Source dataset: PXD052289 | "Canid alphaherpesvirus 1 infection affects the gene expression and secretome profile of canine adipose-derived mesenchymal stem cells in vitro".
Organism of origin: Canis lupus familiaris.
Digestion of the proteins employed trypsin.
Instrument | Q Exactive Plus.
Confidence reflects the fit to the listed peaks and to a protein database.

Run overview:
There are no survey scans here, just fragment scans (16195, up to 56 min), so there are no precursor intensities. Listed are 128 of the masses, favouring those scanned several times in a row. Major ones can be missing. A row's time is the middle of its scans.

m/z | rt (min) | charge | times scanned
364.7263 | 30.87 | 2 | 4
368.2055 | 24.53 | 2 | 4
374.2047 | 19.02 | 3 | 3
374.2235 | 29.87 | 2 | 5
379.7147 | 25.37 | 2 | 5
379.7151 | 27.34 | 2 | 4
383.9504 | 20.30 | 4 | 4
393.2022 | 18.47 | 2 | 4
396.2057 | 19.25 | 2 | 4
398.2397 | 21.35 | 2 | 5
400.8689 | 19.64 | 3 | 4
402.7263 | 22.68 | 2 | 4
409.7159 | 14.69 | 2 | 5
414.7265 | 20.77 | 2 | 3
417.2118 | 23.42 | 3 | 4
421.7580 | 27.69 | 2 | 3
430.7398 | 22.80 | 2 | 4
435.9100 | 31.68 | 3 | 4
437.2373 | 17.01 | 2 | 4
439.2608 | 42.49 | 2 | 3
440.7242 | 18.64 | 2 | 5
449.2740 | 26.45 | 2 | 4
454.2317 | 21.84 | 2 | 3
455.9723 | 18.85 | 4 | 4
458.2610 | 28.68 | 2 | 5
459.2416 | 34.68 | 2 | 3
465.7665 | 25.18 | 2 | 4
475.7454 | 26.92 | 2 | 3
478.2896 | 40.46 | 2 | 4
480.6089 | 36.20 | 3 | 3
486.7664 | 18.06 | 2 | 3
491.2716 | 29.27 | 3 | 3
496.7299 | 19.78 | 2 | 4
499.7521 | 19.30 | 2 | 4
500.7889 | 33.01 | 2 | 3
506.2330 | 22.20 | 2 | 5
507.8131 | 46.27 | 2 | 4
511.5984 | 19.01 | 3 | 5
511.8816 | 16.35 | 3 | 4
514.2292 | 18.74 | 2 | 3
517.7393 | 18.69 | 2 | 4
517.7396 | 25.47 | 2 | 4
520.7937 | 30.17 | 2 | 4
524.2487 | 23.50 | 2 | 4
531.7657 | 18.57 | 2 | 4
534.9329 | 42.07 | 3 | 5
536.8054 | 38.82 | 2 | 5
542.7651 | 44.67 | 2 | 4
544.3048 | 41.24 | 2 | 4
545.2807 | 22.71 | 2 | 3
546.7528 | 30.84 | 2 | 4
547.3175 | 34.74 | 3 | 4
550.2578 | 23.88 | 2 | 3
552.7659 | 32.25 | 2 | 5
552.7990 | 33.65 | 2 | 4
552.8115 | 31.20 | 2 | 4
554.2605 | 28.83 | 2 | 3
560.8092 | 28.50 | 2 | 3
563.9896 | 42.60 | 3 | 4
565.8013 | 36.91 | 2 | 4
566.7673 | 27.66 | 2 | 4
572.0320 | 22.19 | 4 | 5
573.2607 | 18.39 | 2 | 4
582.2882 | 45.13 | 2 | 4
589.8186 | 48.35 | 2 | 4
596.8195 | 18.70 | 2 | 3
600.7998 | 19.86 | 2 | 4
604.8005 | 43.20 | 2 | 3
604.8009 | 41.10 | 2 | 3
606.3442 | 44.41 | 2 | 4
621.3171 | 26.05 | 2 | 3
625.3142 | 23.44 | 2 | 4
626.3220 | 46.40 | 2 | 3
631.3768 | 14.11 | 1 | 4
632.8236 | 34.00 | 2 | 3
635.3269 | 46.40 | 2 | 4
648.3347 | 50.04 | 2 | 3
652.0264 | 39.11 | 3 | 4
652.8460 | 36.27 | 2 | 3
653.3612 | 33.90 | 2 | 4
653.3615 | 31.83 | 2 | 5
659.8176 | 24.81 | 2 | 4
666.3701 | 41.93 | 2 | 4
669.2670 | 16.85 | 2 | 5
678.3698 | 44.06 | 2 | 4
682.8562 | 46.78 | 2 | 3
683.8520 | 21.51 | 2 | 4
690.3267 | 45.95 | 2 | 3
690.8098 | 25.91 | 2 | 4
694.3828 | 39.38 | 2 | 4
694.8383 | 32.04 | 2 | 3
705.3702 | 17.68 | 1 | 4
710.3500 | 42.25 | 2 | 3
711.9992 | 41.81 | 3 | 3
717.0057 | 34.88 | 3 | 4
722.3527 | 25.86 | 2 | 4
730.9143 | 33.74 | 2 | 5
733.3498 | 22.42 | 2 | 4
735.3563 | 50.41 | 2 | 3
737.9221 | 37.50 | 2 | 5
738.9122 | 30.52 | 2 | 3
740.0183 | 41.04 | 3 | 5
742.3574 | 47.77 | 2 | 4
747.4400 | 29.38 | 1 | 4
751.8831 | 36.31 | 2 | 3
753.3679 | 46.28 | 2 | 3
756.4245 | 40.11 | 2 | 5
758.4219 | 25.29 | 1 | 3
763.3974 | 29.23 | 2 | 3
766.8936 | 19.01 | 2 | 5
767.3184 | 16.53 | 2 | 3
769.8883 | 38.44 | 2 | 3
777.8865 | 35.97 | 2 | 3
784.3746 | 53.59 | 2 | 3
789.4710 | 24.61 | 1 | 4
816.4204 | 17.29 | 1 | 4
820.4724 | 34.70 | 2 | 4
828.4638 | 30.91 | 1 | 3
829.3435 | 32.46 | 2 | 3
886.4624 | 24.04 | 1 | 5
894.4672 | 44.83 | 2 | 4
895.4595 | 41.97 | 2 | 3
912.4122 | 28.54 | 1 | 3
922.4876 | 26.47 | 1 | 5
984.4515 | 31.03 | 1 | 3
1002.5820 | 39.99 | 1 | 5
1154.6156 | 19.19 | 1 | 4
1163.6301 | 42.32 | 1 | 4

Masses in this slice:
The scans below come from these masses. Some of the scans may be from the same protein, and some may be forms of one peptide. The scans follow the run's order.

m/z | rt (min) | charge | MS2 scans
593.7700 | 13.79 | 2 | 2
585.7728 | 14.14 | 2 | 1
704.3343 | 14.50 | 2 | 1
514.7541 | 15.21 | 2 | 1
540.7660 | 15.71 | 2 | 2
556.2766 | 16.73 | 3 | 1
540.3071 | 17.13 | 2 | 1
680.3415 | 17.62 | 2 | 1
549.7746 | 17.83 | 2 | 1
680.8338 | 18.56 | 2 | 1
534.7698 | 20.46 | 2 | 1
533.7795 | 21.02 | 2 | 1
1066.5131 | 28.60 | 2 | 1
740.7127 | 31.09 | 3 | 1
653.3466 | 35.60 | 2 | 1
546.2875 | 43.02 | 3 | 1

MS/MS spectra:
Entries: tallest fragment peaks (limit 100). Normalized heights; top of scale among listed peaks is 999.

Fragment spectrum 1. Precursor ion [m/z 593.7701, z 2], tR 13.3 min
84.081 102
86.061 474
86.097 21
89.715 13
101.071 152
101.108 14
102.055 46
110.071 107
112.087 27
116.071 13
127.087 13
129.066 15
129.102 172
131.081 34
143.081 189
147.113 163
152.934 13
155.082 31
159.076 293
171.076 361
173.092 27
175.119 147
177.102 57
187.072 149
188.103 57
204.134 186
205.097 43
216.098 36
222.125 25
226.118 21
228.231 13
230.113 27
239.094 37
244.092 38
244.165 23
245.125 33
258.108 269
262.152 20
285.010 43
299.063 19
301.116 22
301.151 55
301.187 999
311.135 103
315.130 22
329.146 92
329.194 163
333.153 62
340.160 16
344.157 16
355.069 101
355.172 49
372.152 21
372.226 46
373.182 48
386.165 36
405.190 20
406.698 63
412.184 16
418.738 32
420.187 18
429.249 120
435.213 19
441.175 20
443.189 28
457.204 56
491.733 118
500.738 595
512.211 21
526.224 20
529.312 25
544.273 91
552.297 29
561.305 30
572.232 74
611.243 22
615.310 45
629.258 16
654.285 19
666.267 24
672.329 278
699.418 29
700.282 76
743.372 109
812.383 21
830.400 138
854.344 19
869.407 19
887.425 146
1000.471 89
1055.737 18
ID: GEP(+15.99)GSAGADGAPGK
Probability: 0.90
Peak identities:
y1 147.11
y2 204.13
y3 301.19
y4 372.23
y5 429.25
y6 544.27
y7 615.31
y8 672.33
y9 743.37
y10 830.40
y11 887.43
y12 1000.47
y12++ 500.74
b2 187.07
b7 572.23
y1-H2O 129.10
y10-H2O 812.38
y10-H2O++ 406.70
y11-H2O 869.41
y11-H2O++ 435.21
y12-H2O++ 491.73
a2 159.08
int AG-CO 101.07
int PG-CO 127.09
int AG 129.07
int P(+15.99)G-CO 143.08
int PG 155.08
int P(+15.99)G 171.08
int GSA 216.10
int GAP 226.12
int GAD 244.09
int P(+15.99)GS 258.11
int GADG 301.12
int AGAD 315.13
int P(+15.99)GSA 329.15
int P(+15.99)GSAG 386.17
int P(+15.99)GSAGA 457.20
imm. K-NH3 84.08
imm. K 101.11
imm. E 102.06

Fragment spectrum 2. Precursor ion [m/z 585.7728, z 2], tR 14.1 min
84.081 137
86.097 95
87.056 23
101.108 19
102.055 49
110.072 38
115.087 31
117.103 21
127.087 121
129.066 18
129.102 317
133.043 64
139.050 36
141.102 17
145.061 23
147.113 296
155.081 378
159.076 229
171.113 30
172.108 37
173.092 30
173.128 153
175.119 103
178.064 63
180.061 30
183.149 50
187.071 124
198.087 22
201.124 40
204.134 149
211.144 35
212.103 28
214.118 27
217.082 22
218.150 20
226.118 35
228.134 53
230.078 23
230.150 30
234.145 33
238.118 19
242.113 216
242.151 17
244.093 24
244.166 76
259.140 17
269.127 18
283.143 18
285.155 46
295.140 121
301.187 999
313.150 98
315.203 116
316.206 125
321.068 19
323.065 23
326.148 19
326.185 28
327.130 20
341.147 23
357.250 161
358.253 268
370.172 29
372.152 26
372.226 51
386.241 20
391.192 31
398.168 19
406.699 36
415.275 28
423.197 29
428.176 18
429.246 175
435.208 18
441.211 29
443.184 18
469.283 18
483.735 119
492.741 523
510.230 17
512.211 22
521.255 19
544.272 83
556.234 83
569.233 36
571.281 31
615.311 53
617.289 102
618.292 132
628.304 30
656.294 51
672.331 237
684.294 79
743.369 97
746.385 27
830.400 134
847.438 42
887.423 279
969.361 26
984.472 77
Compared with scan 1, the neutral mass is about 15.99 Da lighter. Recurring here: that scan's y4, y5, y6, y7, y8, y9, y10 and y11. Shifted by that mass, divided by the ion's charge: scan 1's b7 to 556.23, y12 to 984.47, y12++ to 492.74.
ID: GEPGSAGADGAPGK
Probability: 0.99
Peak identities:
y1 147.11
y2 204.13
y3 301.19
y4 372.23
y5 429.25
y6 544.27
y7 615.31
y8 672.33
y9 743.37
y10 830.40
y11 887.42
y12 984.47
y12++ 492.74
b2 187.07
b4 341.15
b5 428.18
b7 556.23
y1-H2O 129.10
y10-H2O++ 406.70
y11-H2O++ 435.21
y12-H2O++ 483.74
a2 159.08
a4 313.15
int PG-CO 127.09
int AG 129.07
int GS 145.06
int PG 155.08
int GAP 226.12
int PGS 242.11
int GAD 244.09
int PGSAG 370.17
int PGSAGA 441.21
imm. K-NH3 84.08
imm. K 101.11
imm. E 102.06

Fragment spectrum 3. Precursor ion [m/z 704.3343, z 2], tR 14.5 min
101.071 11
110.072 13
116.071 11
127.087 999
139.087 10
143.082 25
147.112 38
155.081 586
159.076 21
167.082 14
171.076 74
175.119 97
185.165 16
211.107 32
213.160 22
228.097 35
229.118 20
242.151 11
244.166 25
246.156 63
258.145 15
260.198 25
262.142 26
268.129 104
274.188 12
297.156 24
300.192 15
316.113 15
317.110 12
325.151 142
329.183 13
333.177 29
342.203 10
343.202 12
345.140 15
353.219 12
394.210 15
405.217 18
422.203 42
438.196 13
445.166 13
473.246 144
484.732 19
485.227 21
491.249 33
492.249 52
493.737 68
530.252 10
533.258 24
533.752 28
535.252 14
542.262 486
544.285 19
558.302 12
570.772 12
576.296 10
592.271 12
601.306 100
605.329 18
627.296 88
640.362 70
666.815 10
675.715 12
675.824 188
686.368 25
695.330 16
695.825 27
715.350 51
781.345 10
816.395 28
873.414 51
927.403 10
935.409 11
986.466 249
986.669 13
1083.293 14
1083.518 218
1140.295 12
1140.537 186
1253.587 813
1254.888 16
ID: GPP(+15.99)GPP(+15.99)GTNGAP(+15.99)GQR
Probability: 0.75
Peak identities:
y1 175.12
y4 473.25
y5 544.29
y6 601.31
y7 715.35
y8 816.40
y9 873.41
y10 986.47
y10++ 493.74
y11 1083.52
y11++ 542.26
y12 1140.54
y12++ 570.77
y13 1253.59
y13++ 627.30
y14++ 675.82
b2 155.08
b3 268.13
b4 325.15
b5 422.20
b6 535.25
b7 592.27
y10-H2O++ 484.73
y10-NH3++ 485.23
y11-H2O++ 533.26
y11-NH3++ 533.75
y14-H2O++ 666.82
a2 127.09
a4 297.16
a5 394.21
p-H2O++ 695.33
p-NH3++ 695.83
int P(+15.99)G-CO 143.08
int GT 159.08
int P(+15.99)G 171.08
int PP(+15.99) 211.11
int P(+15.99)GPP(+15.99)G 438.20
imm. Q 101.07

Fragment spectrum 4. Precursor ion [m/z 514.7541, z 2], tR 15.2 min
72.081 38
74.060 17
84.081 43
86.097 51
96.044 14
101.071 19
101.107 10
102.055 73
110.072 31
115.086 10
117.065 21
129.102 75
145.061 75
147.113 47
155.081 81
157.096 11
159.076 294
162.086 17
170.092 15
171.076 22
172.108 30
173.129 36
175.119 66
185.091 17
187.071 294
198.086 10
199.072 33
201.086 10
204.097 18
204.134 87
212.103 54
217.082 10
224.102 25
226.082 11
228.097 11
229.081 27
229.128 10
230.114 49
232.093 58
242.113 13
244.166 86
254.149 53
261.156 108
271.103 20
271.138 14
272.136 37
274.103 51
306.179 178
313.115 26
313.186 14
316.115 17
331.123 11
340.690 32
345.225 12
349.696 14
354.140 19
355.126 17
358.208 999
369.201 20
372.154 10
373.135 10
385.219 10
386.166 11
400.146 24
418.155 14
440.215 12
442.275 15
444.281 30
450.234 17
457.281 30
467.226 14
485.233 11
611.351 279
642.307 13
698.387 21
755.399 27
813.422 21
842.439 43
ID: GESGSPGVPGGK
Probability: 0.99
Peak identities:
y1 147.11
y2 204.13
y3 261.16
y4 358.21
y5 457.28
y7 611.35
y7++ 306.18
y8 698.39
y8++ 349.70
y9 755.40
y10 842.44
b2 187.07
b3 274.10
b4 331.12
b5 418.16
y1-H2O 129.10
y8-H2O++ 340.69
y9-H2O++ 369.20
b4-H2O 313.12
b5-H2O 400.15
a2 159.08
int SG-CO 117.07
int SG 145.06
int PG 155.08
int GV 157.10
int SP 185.09
int ES-H2O 199.07
int PGG 212.10
int ES 217.08
int GSP-H2O 224.10
int SGS 232.09
int GSP 242.11
int PGV 254.15
imm. V 72.08
imm. K-NH3 84.08
imm. K 101.11
imm. E 102.06

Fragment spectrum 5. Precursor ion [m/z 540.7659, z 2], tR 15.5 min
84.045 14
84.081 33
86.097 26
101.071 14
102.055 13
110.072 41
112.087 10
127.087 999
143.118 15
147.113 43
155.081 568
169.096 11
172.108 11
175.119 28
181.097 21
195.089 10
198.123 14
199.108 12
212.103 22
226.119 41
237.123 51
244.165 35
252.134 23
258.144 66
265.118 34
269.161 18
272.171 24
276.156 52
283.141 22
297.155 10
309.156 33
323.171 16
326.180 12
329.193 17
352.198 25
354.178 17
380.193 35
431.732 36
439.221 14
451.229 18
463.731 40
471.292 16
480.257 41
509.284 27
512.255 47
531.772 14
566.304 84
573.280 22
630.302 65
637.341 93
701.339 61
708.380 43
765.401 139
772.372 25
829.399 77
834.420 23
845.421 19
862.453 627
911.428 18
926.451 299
ID: GPPGAAGPM(+15.99)GPR
Probability: 0.99
Peak identities:
y1 175.12
y2 272.17
y3 329.19
y5 573.28
y6 630.30
y7 701.34
y8 772.37
y9 829.40
y10 926.45
y10++ 463.73
y11++ 512.26
b2 155.08
b3 252.13
b4 309.16
b5 380.19
b6 451.23
y5-CH4SO 509.28
y6-CH4SO 566.30
y7-CH4SO 637.34
y8-CH4SO 708.38
y9-CH4SO 765.40
y10-CH4SO 862.45
y10-CH4SO++ 431.73
y11-CH4SO++ 480.26
a2 127.09
a5 352.20
int PGA 226.12
int PGAA 297.16
int PPGA 323.17
int PGAAG 354.18
imm. R-NH3 112.09

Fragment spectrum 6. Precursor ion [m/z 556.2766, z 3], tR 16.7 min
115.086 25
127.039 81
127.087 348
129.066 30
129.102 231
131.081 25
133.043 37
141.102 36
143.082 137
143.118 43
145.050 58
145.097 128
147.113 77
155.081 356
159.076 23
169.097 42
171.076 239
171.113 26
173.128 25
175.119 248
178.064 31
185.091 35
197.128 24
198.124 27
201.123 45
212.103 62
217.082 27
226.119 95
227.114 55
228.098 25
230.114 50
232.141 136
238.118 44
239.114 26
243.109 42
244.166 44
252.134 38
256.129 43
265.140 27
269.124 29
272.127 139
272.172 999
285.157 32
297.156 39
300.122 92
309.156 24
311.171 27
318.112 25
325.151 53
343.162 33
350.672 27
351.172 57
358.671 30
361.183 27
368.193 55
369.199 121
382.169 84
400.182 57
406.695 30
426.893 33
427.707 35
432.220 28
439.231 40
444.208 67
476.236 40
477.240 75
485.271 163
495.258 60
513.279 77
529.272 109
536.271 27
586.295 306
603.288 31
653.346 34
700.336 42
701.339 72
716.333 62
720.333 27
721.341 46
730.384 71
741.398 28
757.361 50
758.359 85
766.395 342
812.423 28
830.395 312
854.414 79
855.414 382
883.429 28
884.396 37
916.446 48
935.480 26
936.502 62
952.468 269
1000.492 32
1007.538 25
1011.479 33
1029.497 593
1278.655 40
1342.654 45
ID: not identified

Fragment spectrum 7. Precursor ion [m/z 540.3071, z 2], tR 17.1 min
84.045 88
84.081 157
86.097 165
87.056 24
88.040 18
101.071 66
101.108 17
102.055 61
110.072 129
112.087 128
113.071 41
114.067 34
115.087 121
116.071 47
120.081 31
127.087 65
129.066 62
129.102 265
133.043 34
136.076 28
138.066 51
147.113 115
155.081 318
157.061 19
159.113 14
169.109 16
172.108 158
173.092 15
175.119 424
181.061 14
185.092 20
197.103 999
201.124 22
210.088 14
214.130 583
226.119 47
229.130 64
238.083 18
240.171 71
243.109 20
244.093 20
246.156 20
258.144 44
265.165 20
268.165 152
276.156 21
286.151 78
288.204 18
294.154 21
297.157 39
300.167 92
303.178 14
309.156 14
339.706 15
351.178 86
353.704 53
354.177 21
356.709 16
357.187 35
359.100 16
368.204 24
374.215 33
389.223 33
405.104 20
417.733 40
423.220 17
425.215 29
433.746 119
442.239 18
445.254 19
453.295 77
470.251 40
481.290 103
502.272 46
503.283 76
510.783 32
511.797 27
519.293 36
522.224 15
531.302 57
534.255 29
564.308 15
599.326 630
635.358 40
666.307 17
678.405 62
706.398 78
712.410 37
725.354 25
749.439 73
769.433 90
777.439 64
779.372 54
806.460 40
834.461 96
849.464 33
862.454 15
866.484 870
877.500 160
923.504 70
ID: GRPGLPGAAGAR
Probability: 0.99
Peak identities:
y1 175.12
y2 246.16
y3 303.18
y4 374.22
y5 445.25
y6 502.27
y7 599.33
y7++ 300.17
y8 712.41
y8++ 356.71
y9 769.43
y10 866.48
y10++ 433.75
y11++ 511.80
b2 214.13
b4 368.20
b5 481.29
b7 635.36
b8 706.40
b8++ 353.70
b9 777.44
b9++ 389.22
b10 834.46
b10++ 417.73
y2-NH3 229.13
y3-NH3 286.15
y4-NH3 357.19
y10-NH3 849.46
y11-NH3++ 503.28
b2-NH3 197.10
b3-NH3 294.15
b4-NH3 351.18
a5 453.30
a8 678.41
a9 749.44
a10 806.46
p-H2O++ 531.30
int GA-CO 101.07
int PG-CO 127.09
int GA 129.07
int PG 155.08
int PGA 226.12
int PGL 268.17
int PGAA 297.16
int PGAAG 354.18
int PGAAGA 425.22
imm. L/I 86.10
imm. R-NH3 112.09

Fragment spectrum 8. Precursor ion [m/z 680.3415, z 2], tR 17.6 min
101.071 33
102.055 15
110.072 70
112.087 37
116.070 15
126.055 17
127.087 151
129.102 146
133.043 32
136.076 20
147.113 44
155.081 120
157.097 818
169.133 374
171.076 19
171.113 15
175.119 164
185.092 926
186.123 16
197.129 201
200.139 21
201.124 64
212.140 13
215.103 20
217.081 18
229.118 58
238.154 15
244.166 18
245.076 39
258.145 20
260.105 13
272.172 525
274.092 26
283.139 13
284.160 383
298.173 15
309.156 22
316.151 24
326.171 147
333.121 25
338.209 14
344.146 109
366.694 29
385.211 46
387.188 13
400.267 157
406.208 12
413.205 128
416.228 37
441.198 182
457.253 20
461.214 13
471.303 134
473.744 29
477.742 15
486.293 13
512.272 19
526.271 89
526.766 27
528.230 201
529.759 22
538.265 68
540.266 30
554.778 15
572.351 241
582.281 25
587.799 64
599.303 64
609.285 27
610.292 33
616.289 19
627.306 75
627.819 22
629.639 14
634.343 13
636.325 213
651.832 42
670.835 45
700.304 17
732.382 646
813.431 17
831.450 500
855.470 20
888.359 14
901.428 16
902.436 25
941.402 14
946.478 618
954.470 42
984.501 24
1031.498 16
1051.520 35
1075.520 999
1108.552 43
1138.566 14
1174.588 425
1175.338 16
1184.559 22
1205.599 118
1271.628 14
ID: SPVEDVC(+57.02)TAKPR as its M+1 isotope
Probability: 0.90
Peak identities:
y1 175.12
y2 272.17
y3 400.27
y4 471.30
y5 572.35
y6 732.38
y6++ 366.69
y7 831.45
y7++ 416.23
y8 946.48
y8++ 473.74
y9 1075.52
y9++ 538.27
y10 1174.59
y10++ 587.80
y11++ 636.33
b2 185.09
b3 284.16
b4 413.21
b5 528.23
b11 1184.56
b6-H2O 609.29
b9-H2O 941.40
a2 157.10
a4 385.21
p-H2O++ 670.84
int PV-CO 169.13
int PV 197.13
int AK 200.14
int VE-CO 201.12
int DV 215.10
int ED-CO 217.08
int VE 229.12
int ED 245.08
int VC(+57.02) 260.11
int PVE 326.17
int C(+57.02)TA 333.12
int VED 344.15
int PVED 441.20
int C(+57.02)TAK 461.21
int PVEDV 540.27
imm. E 102.06
imm. R-NH3 112.09
imm. C(cam) 133.04
b6-H2O isotope 610.29

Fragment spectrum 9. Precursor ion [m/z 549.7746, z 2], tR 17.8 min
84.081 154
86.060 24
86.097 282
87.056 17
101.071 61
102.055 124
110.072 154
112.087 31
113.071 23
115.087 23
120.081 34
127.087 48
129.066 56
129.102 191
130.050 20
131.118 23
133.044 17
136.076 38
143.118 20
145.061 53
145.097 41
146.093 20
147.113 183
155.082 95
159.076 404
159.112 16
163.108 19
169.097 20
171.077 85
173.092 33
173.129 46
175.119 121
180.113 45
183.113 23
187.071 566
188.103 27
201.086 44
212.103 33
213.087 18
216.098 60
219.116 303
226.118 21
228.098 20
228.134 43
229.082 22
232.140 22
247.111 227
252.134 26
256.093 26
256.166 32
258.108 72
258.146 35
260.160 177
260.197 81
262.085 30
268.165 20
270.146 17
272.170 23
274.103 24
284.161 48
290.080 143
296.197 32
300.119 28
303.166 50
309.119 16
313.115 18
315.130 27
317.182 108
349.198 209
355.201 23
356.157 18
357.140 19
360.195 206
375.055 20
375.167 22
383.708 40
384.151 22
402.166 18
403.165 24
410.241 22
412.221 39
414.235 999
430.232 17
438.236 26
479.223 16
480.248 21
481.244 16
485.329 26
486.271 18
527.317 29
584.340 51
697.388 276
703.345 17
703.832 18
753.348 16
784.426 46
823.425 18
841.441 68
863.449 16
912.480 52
ID: GEAGSP(+15.99)GIPGP(+15.99)K
Probability: 0.70
Peak identities:
y1 147.11
y2 260.16
y3 317.18
y4 414.24
y5 527.32
y6 584.34
y7 697.39
y7++ 349.20
y8 784.43
y9 841.44
y10 912.48
b2 187.07
b3 258.11
b4 315.13
b5 402.17
y1-H2O 129.10
y6-NH3++ 284.16
y8-H2O++ 383.71
y9-H2O 823.43
y9-H2O++ 412.22
b5-H2O 384.15
a2 159.08
int AG-CO 101.07
int PG-CO 127.09
int AG 129.07
int GS 145.06
int PG 155.08
int P(+15.99)G 171.08
int EA-CO 173.09
int EA 201.09
int AGS 216.10
int GIP 268.17
int P(+15.99)GIPG 438.24
imm. K-NH3 84.08
imm. L/I 86.10
imm. E 102.06

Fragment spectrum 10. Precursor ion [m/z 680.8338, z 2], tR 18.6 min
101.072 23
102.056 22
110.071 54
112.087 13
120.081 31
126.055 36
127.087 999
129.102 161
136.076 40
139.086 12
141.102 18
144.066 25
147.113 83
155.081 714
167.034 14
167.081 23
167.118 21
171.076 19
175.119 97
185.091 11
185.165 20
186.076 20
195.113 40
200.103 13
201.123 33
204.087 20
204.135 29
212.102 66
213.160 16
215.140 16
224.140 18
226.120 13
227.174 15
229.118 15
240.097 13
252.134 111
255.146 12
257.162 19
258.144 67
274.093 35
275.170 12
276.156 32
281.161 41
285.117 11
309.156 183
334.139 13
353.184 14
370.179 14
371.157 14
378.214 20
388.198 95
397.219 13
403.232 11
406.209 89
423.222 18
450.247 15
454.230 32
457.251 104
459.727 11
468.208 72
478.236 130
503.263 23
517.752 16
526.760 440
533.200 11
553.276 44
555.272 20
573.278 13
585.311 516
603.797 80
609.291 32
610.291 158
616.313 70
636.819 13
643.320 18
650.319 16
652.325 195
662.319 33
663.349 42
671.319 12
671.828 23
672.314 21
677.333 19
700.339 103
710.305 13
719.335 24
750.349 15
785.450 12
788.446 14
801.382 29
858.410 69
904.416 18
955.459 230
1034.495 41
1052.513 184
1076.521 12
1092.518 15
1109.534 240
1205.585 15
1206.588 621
ID: GPPGPPGTN(+0.98)GAPGQR
Probability: 0.99
Peak identities:
y1 175.12
y4 457.25
y6 585.31
y7 700.34
y8 801.38
y9 858.41
y10 955.46
y10++ 478.24
y11 1052.51
y11++ 526.76
y12 1109.53
y12++ 555.27
y13 1206.59
y13++ 603.80
y14++ 652.33
b2 155.08
b3 252.13
b4 309.16
b5 406.21
b6 503.26
b11 904.42
y11-H2O 1034.50
y11-H2O++ 517.75
b5-H2O 388.20
b8-H2O 643.32
a2 127.09
a3 224.14
a4 281.16
a5 378.21
p-H2O++ 671.83
p-NH3++ 672.31
int PP-CO 167.12
int PP 195.11
int GAP 226.12
int PPGT 353.18
int PGTN(+0.98) 371.16
int PPGTN(+0.98) 468.21
imm. Q 101.07
imm. R-NH3 112.09

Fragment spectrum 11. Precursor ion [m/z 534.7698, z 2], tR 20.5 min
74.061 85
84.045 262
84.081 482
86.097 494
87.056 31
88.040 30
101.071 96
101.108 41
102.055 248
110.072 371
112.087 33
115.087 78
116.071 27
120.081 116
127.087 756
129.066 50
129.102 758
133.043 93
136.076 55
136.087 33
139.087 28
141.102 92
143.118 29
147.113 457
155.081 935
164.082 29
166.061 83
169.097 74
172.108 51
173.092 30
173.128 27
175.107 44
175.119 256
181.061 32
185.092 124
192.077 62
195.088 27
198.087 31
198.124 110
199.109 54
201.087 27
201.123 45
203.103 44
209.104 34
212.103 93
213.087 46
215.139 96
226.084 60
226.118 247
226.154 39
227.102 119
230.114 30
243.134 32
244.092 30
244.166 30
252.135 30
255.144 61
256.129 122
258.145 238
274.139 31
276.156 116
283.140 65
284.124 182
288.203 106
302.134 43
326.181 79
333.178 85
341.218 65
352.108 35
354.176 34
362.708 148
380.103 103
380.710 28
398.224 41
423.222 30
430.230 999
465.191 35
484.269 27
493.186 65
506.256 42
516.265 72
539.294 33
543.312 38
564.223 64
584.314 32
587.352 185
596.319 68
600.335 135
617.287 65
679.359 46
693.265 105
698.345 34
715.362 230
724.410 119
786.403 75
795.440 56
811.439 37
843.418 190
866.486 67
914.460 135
ID: GPAGAN(+0.98)GLPGEK
Probability: 0.99
Peak identities:
y1 147.11
y2 276.16
y3 333.18
y4 430.23
y5 543.31
y6 600.34
y7 715.36
y8 786.40
y9 843.42
y10 914.46
y11++ 506.26
b2 155.08
b3 226.12
b4 283.14
b5 354.18
y1-H2O 129.10
y2-H2O 258.15
a2 127.09
a3 198.12
a4 255.14
a5 326.18
int AG-CO 101.07
int AG 129.07
int PA-CO 141.10
int PA 169.10
int GAN(+0.98) 244.09
int PGE 284.12
imm. E-H2O 84.05
imm. K-NH3 84.08
imm. L/I 86.10
imm. K 101.11
imm. E 102.06

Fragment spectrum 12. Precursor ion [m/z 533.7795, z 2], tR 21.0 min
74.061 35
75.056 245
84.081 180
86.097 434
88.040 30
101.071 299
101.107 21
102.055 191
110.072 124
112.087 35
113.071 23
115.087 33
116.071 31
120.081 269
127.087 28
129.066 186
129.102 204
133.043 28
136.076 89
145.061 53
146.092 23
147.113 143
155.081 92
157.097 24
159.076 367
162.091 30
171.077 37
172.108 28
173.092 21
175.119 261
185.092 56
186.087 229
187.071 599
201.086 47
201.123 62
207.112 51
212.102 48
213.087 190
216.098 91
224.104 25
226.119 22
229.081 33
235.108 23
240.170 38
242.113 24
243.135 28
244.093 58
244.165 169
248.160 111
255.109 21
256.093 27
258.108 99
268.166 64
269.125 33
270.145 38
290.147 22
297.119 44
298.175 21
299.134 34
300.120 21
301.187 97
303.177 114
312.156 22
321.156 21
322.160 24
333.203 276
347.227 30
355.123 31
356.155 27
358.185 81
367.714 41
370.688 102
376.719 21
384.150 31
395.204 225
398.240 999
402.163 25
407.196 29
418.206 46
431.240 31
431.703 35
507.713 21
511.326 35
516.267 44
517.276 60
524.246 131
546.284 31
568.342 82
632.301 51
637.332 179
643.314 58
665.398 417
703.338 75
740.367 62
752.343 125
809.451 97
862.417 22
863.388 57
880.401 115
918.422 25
ID: GEAGSPGIPGPK
Probability: 0.99
Peak identities:
y1 147.11
y2 244.17
y3 301.19
y4 398.24
y5 511.33
y6 568.34
y7 665.40
y7++ 333.20
y8++ 376.72
y9 809.45
b2 187.07
b3 258.11
b5 402.16
y1-H2O 129.10
y8-H2O++ 367.71
b4-H2O 297.12
b5-H2O 384.15
a2 159.08
int AG-CO 101.07
int PG-CO 127.09
int AG 129.07
int GS 145.06
int PG 155.08
int SP-CO 157.10
int EA-CO 173.09
int SP 185.09
int EA 201.09
int AGS 216.10
int GSP-H2O 224.10
int GSP 242.11
int PGI 268.17
int GSPG 299.13
imm. K-NH3 84.08
imm. L/I 86.10
imm. K 101.11
imm. E 102.06
Looks chimeric with: FSQADVDAGR (2+), giving y1 175.12, b2 235.11, y3 303.18, y4 418.21, y5 517.28, y6 632.30, y7 703.34, y9 918.42

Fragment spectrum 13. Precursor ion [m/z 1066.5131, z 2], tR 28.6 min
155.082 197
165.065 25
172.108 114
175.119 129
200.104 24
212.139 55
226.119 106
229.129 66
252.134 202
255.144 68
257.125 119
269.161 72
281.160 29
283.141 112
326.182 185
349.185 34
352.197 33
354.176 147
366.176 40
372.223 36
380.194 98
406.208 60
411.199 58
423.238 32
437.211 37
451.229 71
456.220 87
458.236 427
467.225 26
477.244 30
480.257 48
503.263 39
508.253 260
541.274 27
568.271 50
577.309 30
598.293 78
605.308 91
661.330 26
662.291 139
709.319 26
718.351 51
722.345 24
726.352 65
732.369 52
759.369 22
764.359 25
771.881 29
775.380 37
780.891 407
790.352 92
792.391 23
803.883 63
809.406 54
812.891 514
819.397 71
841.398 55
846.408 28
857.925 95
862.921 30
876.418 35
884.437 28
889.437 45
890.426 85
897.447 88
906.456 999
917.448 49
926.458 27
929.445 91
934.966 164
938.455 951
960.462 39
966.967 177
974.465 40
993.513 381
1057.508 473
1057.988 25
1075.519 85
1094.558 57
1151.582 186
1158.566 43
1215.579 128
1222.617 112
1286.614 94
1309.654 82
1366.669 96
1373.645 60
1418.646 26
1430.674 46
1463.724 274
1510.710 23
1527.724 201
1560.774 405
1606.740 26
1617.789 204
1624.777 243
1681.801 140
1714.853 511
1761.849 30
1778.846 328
ID: GAAGPPGPPGSAGTPGLQGM(+15.99)PGER
Probability: 0.99
Peak identities:
y1 175.12
y4 458.24
y6 662.29
y7 790.35
y9 960.46
y10 1057.51
y11 1158.57
y12 1215.58
y13 1286.61
y14 1373.65
y15 1430.67
y16 1527.72
y16++ 764.36
y17 1624.78
y17++ 812.89
y18 1681.80
y18++ 841.40
y19 1778.85
y20++ 938.46
y21++ 966.97
b3 200.10
b4 257.13
b5 354.18
b6 451.23
b7 508.25
b8 605.31
b10 759.37
b11 846.41
b12 917.45
b13 974.47
b14 1075.52
y5-CH4SO 541.27
y6-CH4SO 598.29
y7-CH4SO 726.35
y10-CH4SO 993.51
y11-CH4SO 1094.56
y12-CH4SO 1151.58
y13-CH4SO 1222.62
y14-CH4SO 1309.65
y15-CH4SO 1366.67
y16-CH4SO 1463.72
y16-CH4SO++ 732.37
y17-CH4SO 1560.77
y17-CH4SO++ 780.89
y17-H2O++ 803.88
y18-CH4SO 1617.79
y18-CH4SO++ 809.41
y19-CH4SO 1714.85
y20-CH4SO++ 906.46
y20-H2O++ 929.45
y21-CH4SO++ 934.97
b19-NH3 1510.71
a3 172.11
a4 229.13
a5 326.18
a6 423.24
a7 480.26
a8 577.31
p-NH3++ 1057.99
int GP 155.08
int AGP 226.12
int GPP 252.13
int PPGP 349.19
int PGPPG 406.21
int PPGSAG 467.23
int PPGPPG 503.26

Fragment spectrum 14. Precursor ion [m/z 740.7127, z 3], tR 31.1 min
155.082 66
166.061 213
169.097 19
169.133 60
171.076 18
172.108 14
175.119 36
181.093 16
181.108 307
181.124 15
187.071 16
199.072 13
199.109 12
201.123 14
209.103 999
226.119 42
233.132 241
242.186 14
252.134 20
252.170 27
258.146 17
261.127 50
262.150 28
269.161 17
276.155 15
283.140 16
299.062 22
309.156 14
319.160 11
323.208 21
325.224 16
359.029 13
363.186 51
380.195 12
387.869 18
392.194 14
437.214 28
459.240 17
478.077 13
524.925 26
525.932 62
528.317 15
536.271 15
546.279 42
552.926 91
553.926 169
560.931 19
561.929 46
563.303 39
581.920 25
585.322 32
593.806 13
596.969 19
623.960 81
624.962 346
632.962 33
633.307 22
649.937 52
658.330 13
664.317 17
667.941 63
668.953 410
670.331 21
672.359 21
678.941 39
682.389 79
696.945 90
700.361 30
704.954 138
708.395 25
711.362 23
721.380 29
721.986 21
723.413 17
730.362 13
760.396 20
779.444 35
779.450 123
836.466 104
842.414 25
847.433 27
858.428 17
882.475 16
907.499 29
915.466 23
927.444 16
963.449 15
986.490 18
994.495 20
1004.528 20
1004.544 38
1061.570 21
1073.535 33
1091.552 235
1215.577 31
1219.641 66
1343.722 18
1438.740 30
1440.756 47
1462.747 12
ID: GEGGPPGVAGPPGGAGPAGPPGPQGVK as its M+1 isotope
Probability: 0.90
Peak identities:
y5 528.32
y7 682.39
y8 779.44
y9 836.47
y10 907.50
y11 1004.54
y12 1061.57
y16 1343.72
y16++ 672.36
y17 1440.76
b2 187.07
b16 1215.58
b8-H2O 633.31

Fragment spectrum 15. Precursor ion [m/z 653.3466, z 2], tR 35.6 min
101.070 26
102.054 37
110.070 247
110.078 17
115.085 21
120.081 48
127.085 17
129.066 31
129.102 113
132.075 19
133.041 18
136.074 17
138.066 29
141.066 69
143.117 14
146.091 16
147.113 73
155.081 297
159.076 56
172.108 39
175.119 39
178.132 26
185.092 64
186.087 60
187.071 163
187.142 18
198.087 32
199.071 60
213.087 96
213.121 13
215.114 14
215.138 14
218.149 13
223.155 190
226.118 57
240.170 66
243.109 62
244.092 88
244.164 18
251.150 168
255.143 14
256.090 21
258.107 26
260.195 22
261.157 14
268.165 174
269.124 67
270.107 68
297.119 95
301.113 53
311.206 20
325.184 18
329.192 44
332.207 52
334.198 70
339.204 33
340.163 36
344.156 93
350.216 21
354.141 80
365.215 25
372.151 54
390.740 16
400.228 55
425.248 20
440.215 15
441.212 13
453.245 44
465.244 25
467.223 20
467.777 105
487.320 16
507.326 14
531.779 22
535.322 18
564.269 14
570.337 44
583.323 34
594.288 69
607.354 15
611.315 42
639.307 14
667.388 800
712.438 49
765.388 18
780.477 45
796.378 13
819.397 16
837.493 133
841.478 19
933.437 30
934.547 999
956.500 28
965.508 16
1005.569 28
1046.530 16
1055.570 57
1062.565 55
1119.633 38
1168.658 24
ID: GEGGAPGLPGIAGPR
Probability: 0.99
Peak identities:
y1 175.12
y3 329.19
y4 400.23
y6 570.34
y7 667.39
y7++ 334.20
y8 780.48
y8++ 390.74
y9 837.49
y10 934.55
y10++ 467.78
y13 1119.63
b2 187.07
b3 244.09
b4 301.11
b5 372.15
b8 639.31
y2-NH3 255.14
b5-H2O 354.14
a2 159.08
a5 344.16
a8 611.32
int GA-CO 101.07
int PG-CO 127.09
int GA 129.07
int PG 155.08
int GGA 186.09
int GAP 226.12
int PGL 268.17
int GLPG 325.18
int APGL 339.20
int PGLP 365.22
int PGLPGI 535.32
imm. E 102.05

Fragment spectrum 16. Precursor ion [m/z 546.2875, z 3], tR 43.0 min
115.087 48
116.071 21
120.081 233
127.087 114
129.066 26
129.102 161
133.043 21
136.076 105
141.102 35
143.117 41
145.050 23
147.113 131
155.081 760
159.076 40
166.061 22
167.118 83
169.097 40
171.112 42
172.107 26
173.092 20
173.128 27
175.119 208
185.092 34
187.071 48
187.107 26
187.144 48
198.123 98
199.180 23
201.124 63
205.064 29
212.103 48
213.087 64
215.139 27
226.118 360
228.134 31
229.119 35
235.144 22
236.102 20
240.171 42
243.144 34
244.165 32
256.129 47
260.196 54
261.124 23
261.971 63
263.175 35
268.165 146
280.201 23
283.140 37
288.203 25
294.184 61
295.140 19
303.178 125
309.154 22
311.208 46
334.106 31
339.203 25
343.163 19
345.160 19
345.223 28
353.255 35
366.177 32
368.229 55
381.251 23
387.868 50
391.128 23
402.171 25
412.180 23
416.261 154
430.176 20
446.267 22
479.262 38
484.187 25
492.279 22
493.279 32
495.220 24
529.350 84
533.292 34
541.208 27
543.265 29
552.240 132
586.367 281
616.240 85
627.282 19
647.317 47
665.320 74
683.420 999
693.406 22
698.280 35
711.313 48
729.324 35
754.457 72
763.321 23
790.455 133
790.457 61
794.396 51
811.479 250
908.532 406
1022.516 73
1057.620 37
ID: GEM(+15.99)GPAGIPGAPGLIGAR
Probability: 0.99
Peak identities:
y1 175.12
y3 303.18
y4 416.26
y5 529.35
y6 586.37
y7 683.42
y8 754.46
y9 811.48
y10 908.53
b2 187.07
b3 334.11
b4 391.13
b7 616.24
b8 729.32
b6-CH4SO 495.22
b6-H2O 541.21
b7-CH4SO 552.24
b8-H2O 711.31
a2 159.08
int GPA 226.12
int GIP 268.17
int GPAG 283.14
int PAGI 339.20
int PGLI 381.25
int PAGIPG 493.28

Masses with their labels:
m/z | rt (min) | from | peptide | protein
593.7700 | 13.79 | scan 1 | GEP(+15.99)GSAGADGAPGK | COL3A1
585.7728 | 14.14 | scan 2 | GEPGSAGADGAPGK | COL3A1
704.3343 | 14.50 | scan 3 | GPP(+15.99)GPP(+15.99)GTNGAP(+15.99)GQR (uncertain) | COL3A1, if the peptide is right
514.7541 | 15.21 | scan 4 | GESGSPGVPGGK | COL3A1
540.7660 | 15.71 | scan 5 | GPPGAAGPM(+15.99)GPR | COL3A1
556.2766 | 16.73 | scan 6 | unknown | -
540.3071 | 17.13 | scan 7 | GRPGLPGAAGAR | COL3A1
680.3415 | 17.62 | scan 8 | SPVEDVC(+57.02)TAKPR as its M+1 isotope | SERPINC1 of Bos taurus, a contaminant
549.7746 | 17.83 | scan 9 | GEAGSP(+15.99)GIPGP(+15.99)K (uncertain) | COL3A1, if the peptide is right
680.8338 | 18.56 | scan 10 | GPPGPPGTN(+0.98)GAPGQR | COL3A1
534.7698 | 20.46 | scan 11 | GPAGAN(+0.98)GLPGEK | COL3A1
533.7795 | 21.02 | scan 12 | GEAGSPGIPGPK | COL3A1
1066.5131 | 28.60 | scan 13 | GAAGPPGPPGSAGTPGLQGM(+15.99)PGER | COL3A1
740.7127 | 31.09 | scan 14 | GEGGPPGVAGPPGGAGPAGPPGPQGVK as its M+1 isotope | COL3A1
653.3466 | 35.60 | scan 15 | GEGGAPGLPGIAGPR | COL3A1
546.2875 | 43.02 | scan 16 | GEM(+15.99)GPAGIPGAPGLIGAR | COL3A1

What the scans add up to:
- Scans 1, 2, 4, 5, 7, 10, 11, 12, 13, 14, 15 and 16: 11 peptides of Collagen type III alpha 1 chain (COL3A1, A0A8C0MYN9). These scans cover residues 309-320, 396-428, 450-461, 492-503, 663-674, 684-695, 708-731, 744-757, 780-794 and 834-860 of its 1465 residues. Scans 3 and 9 may belong here too.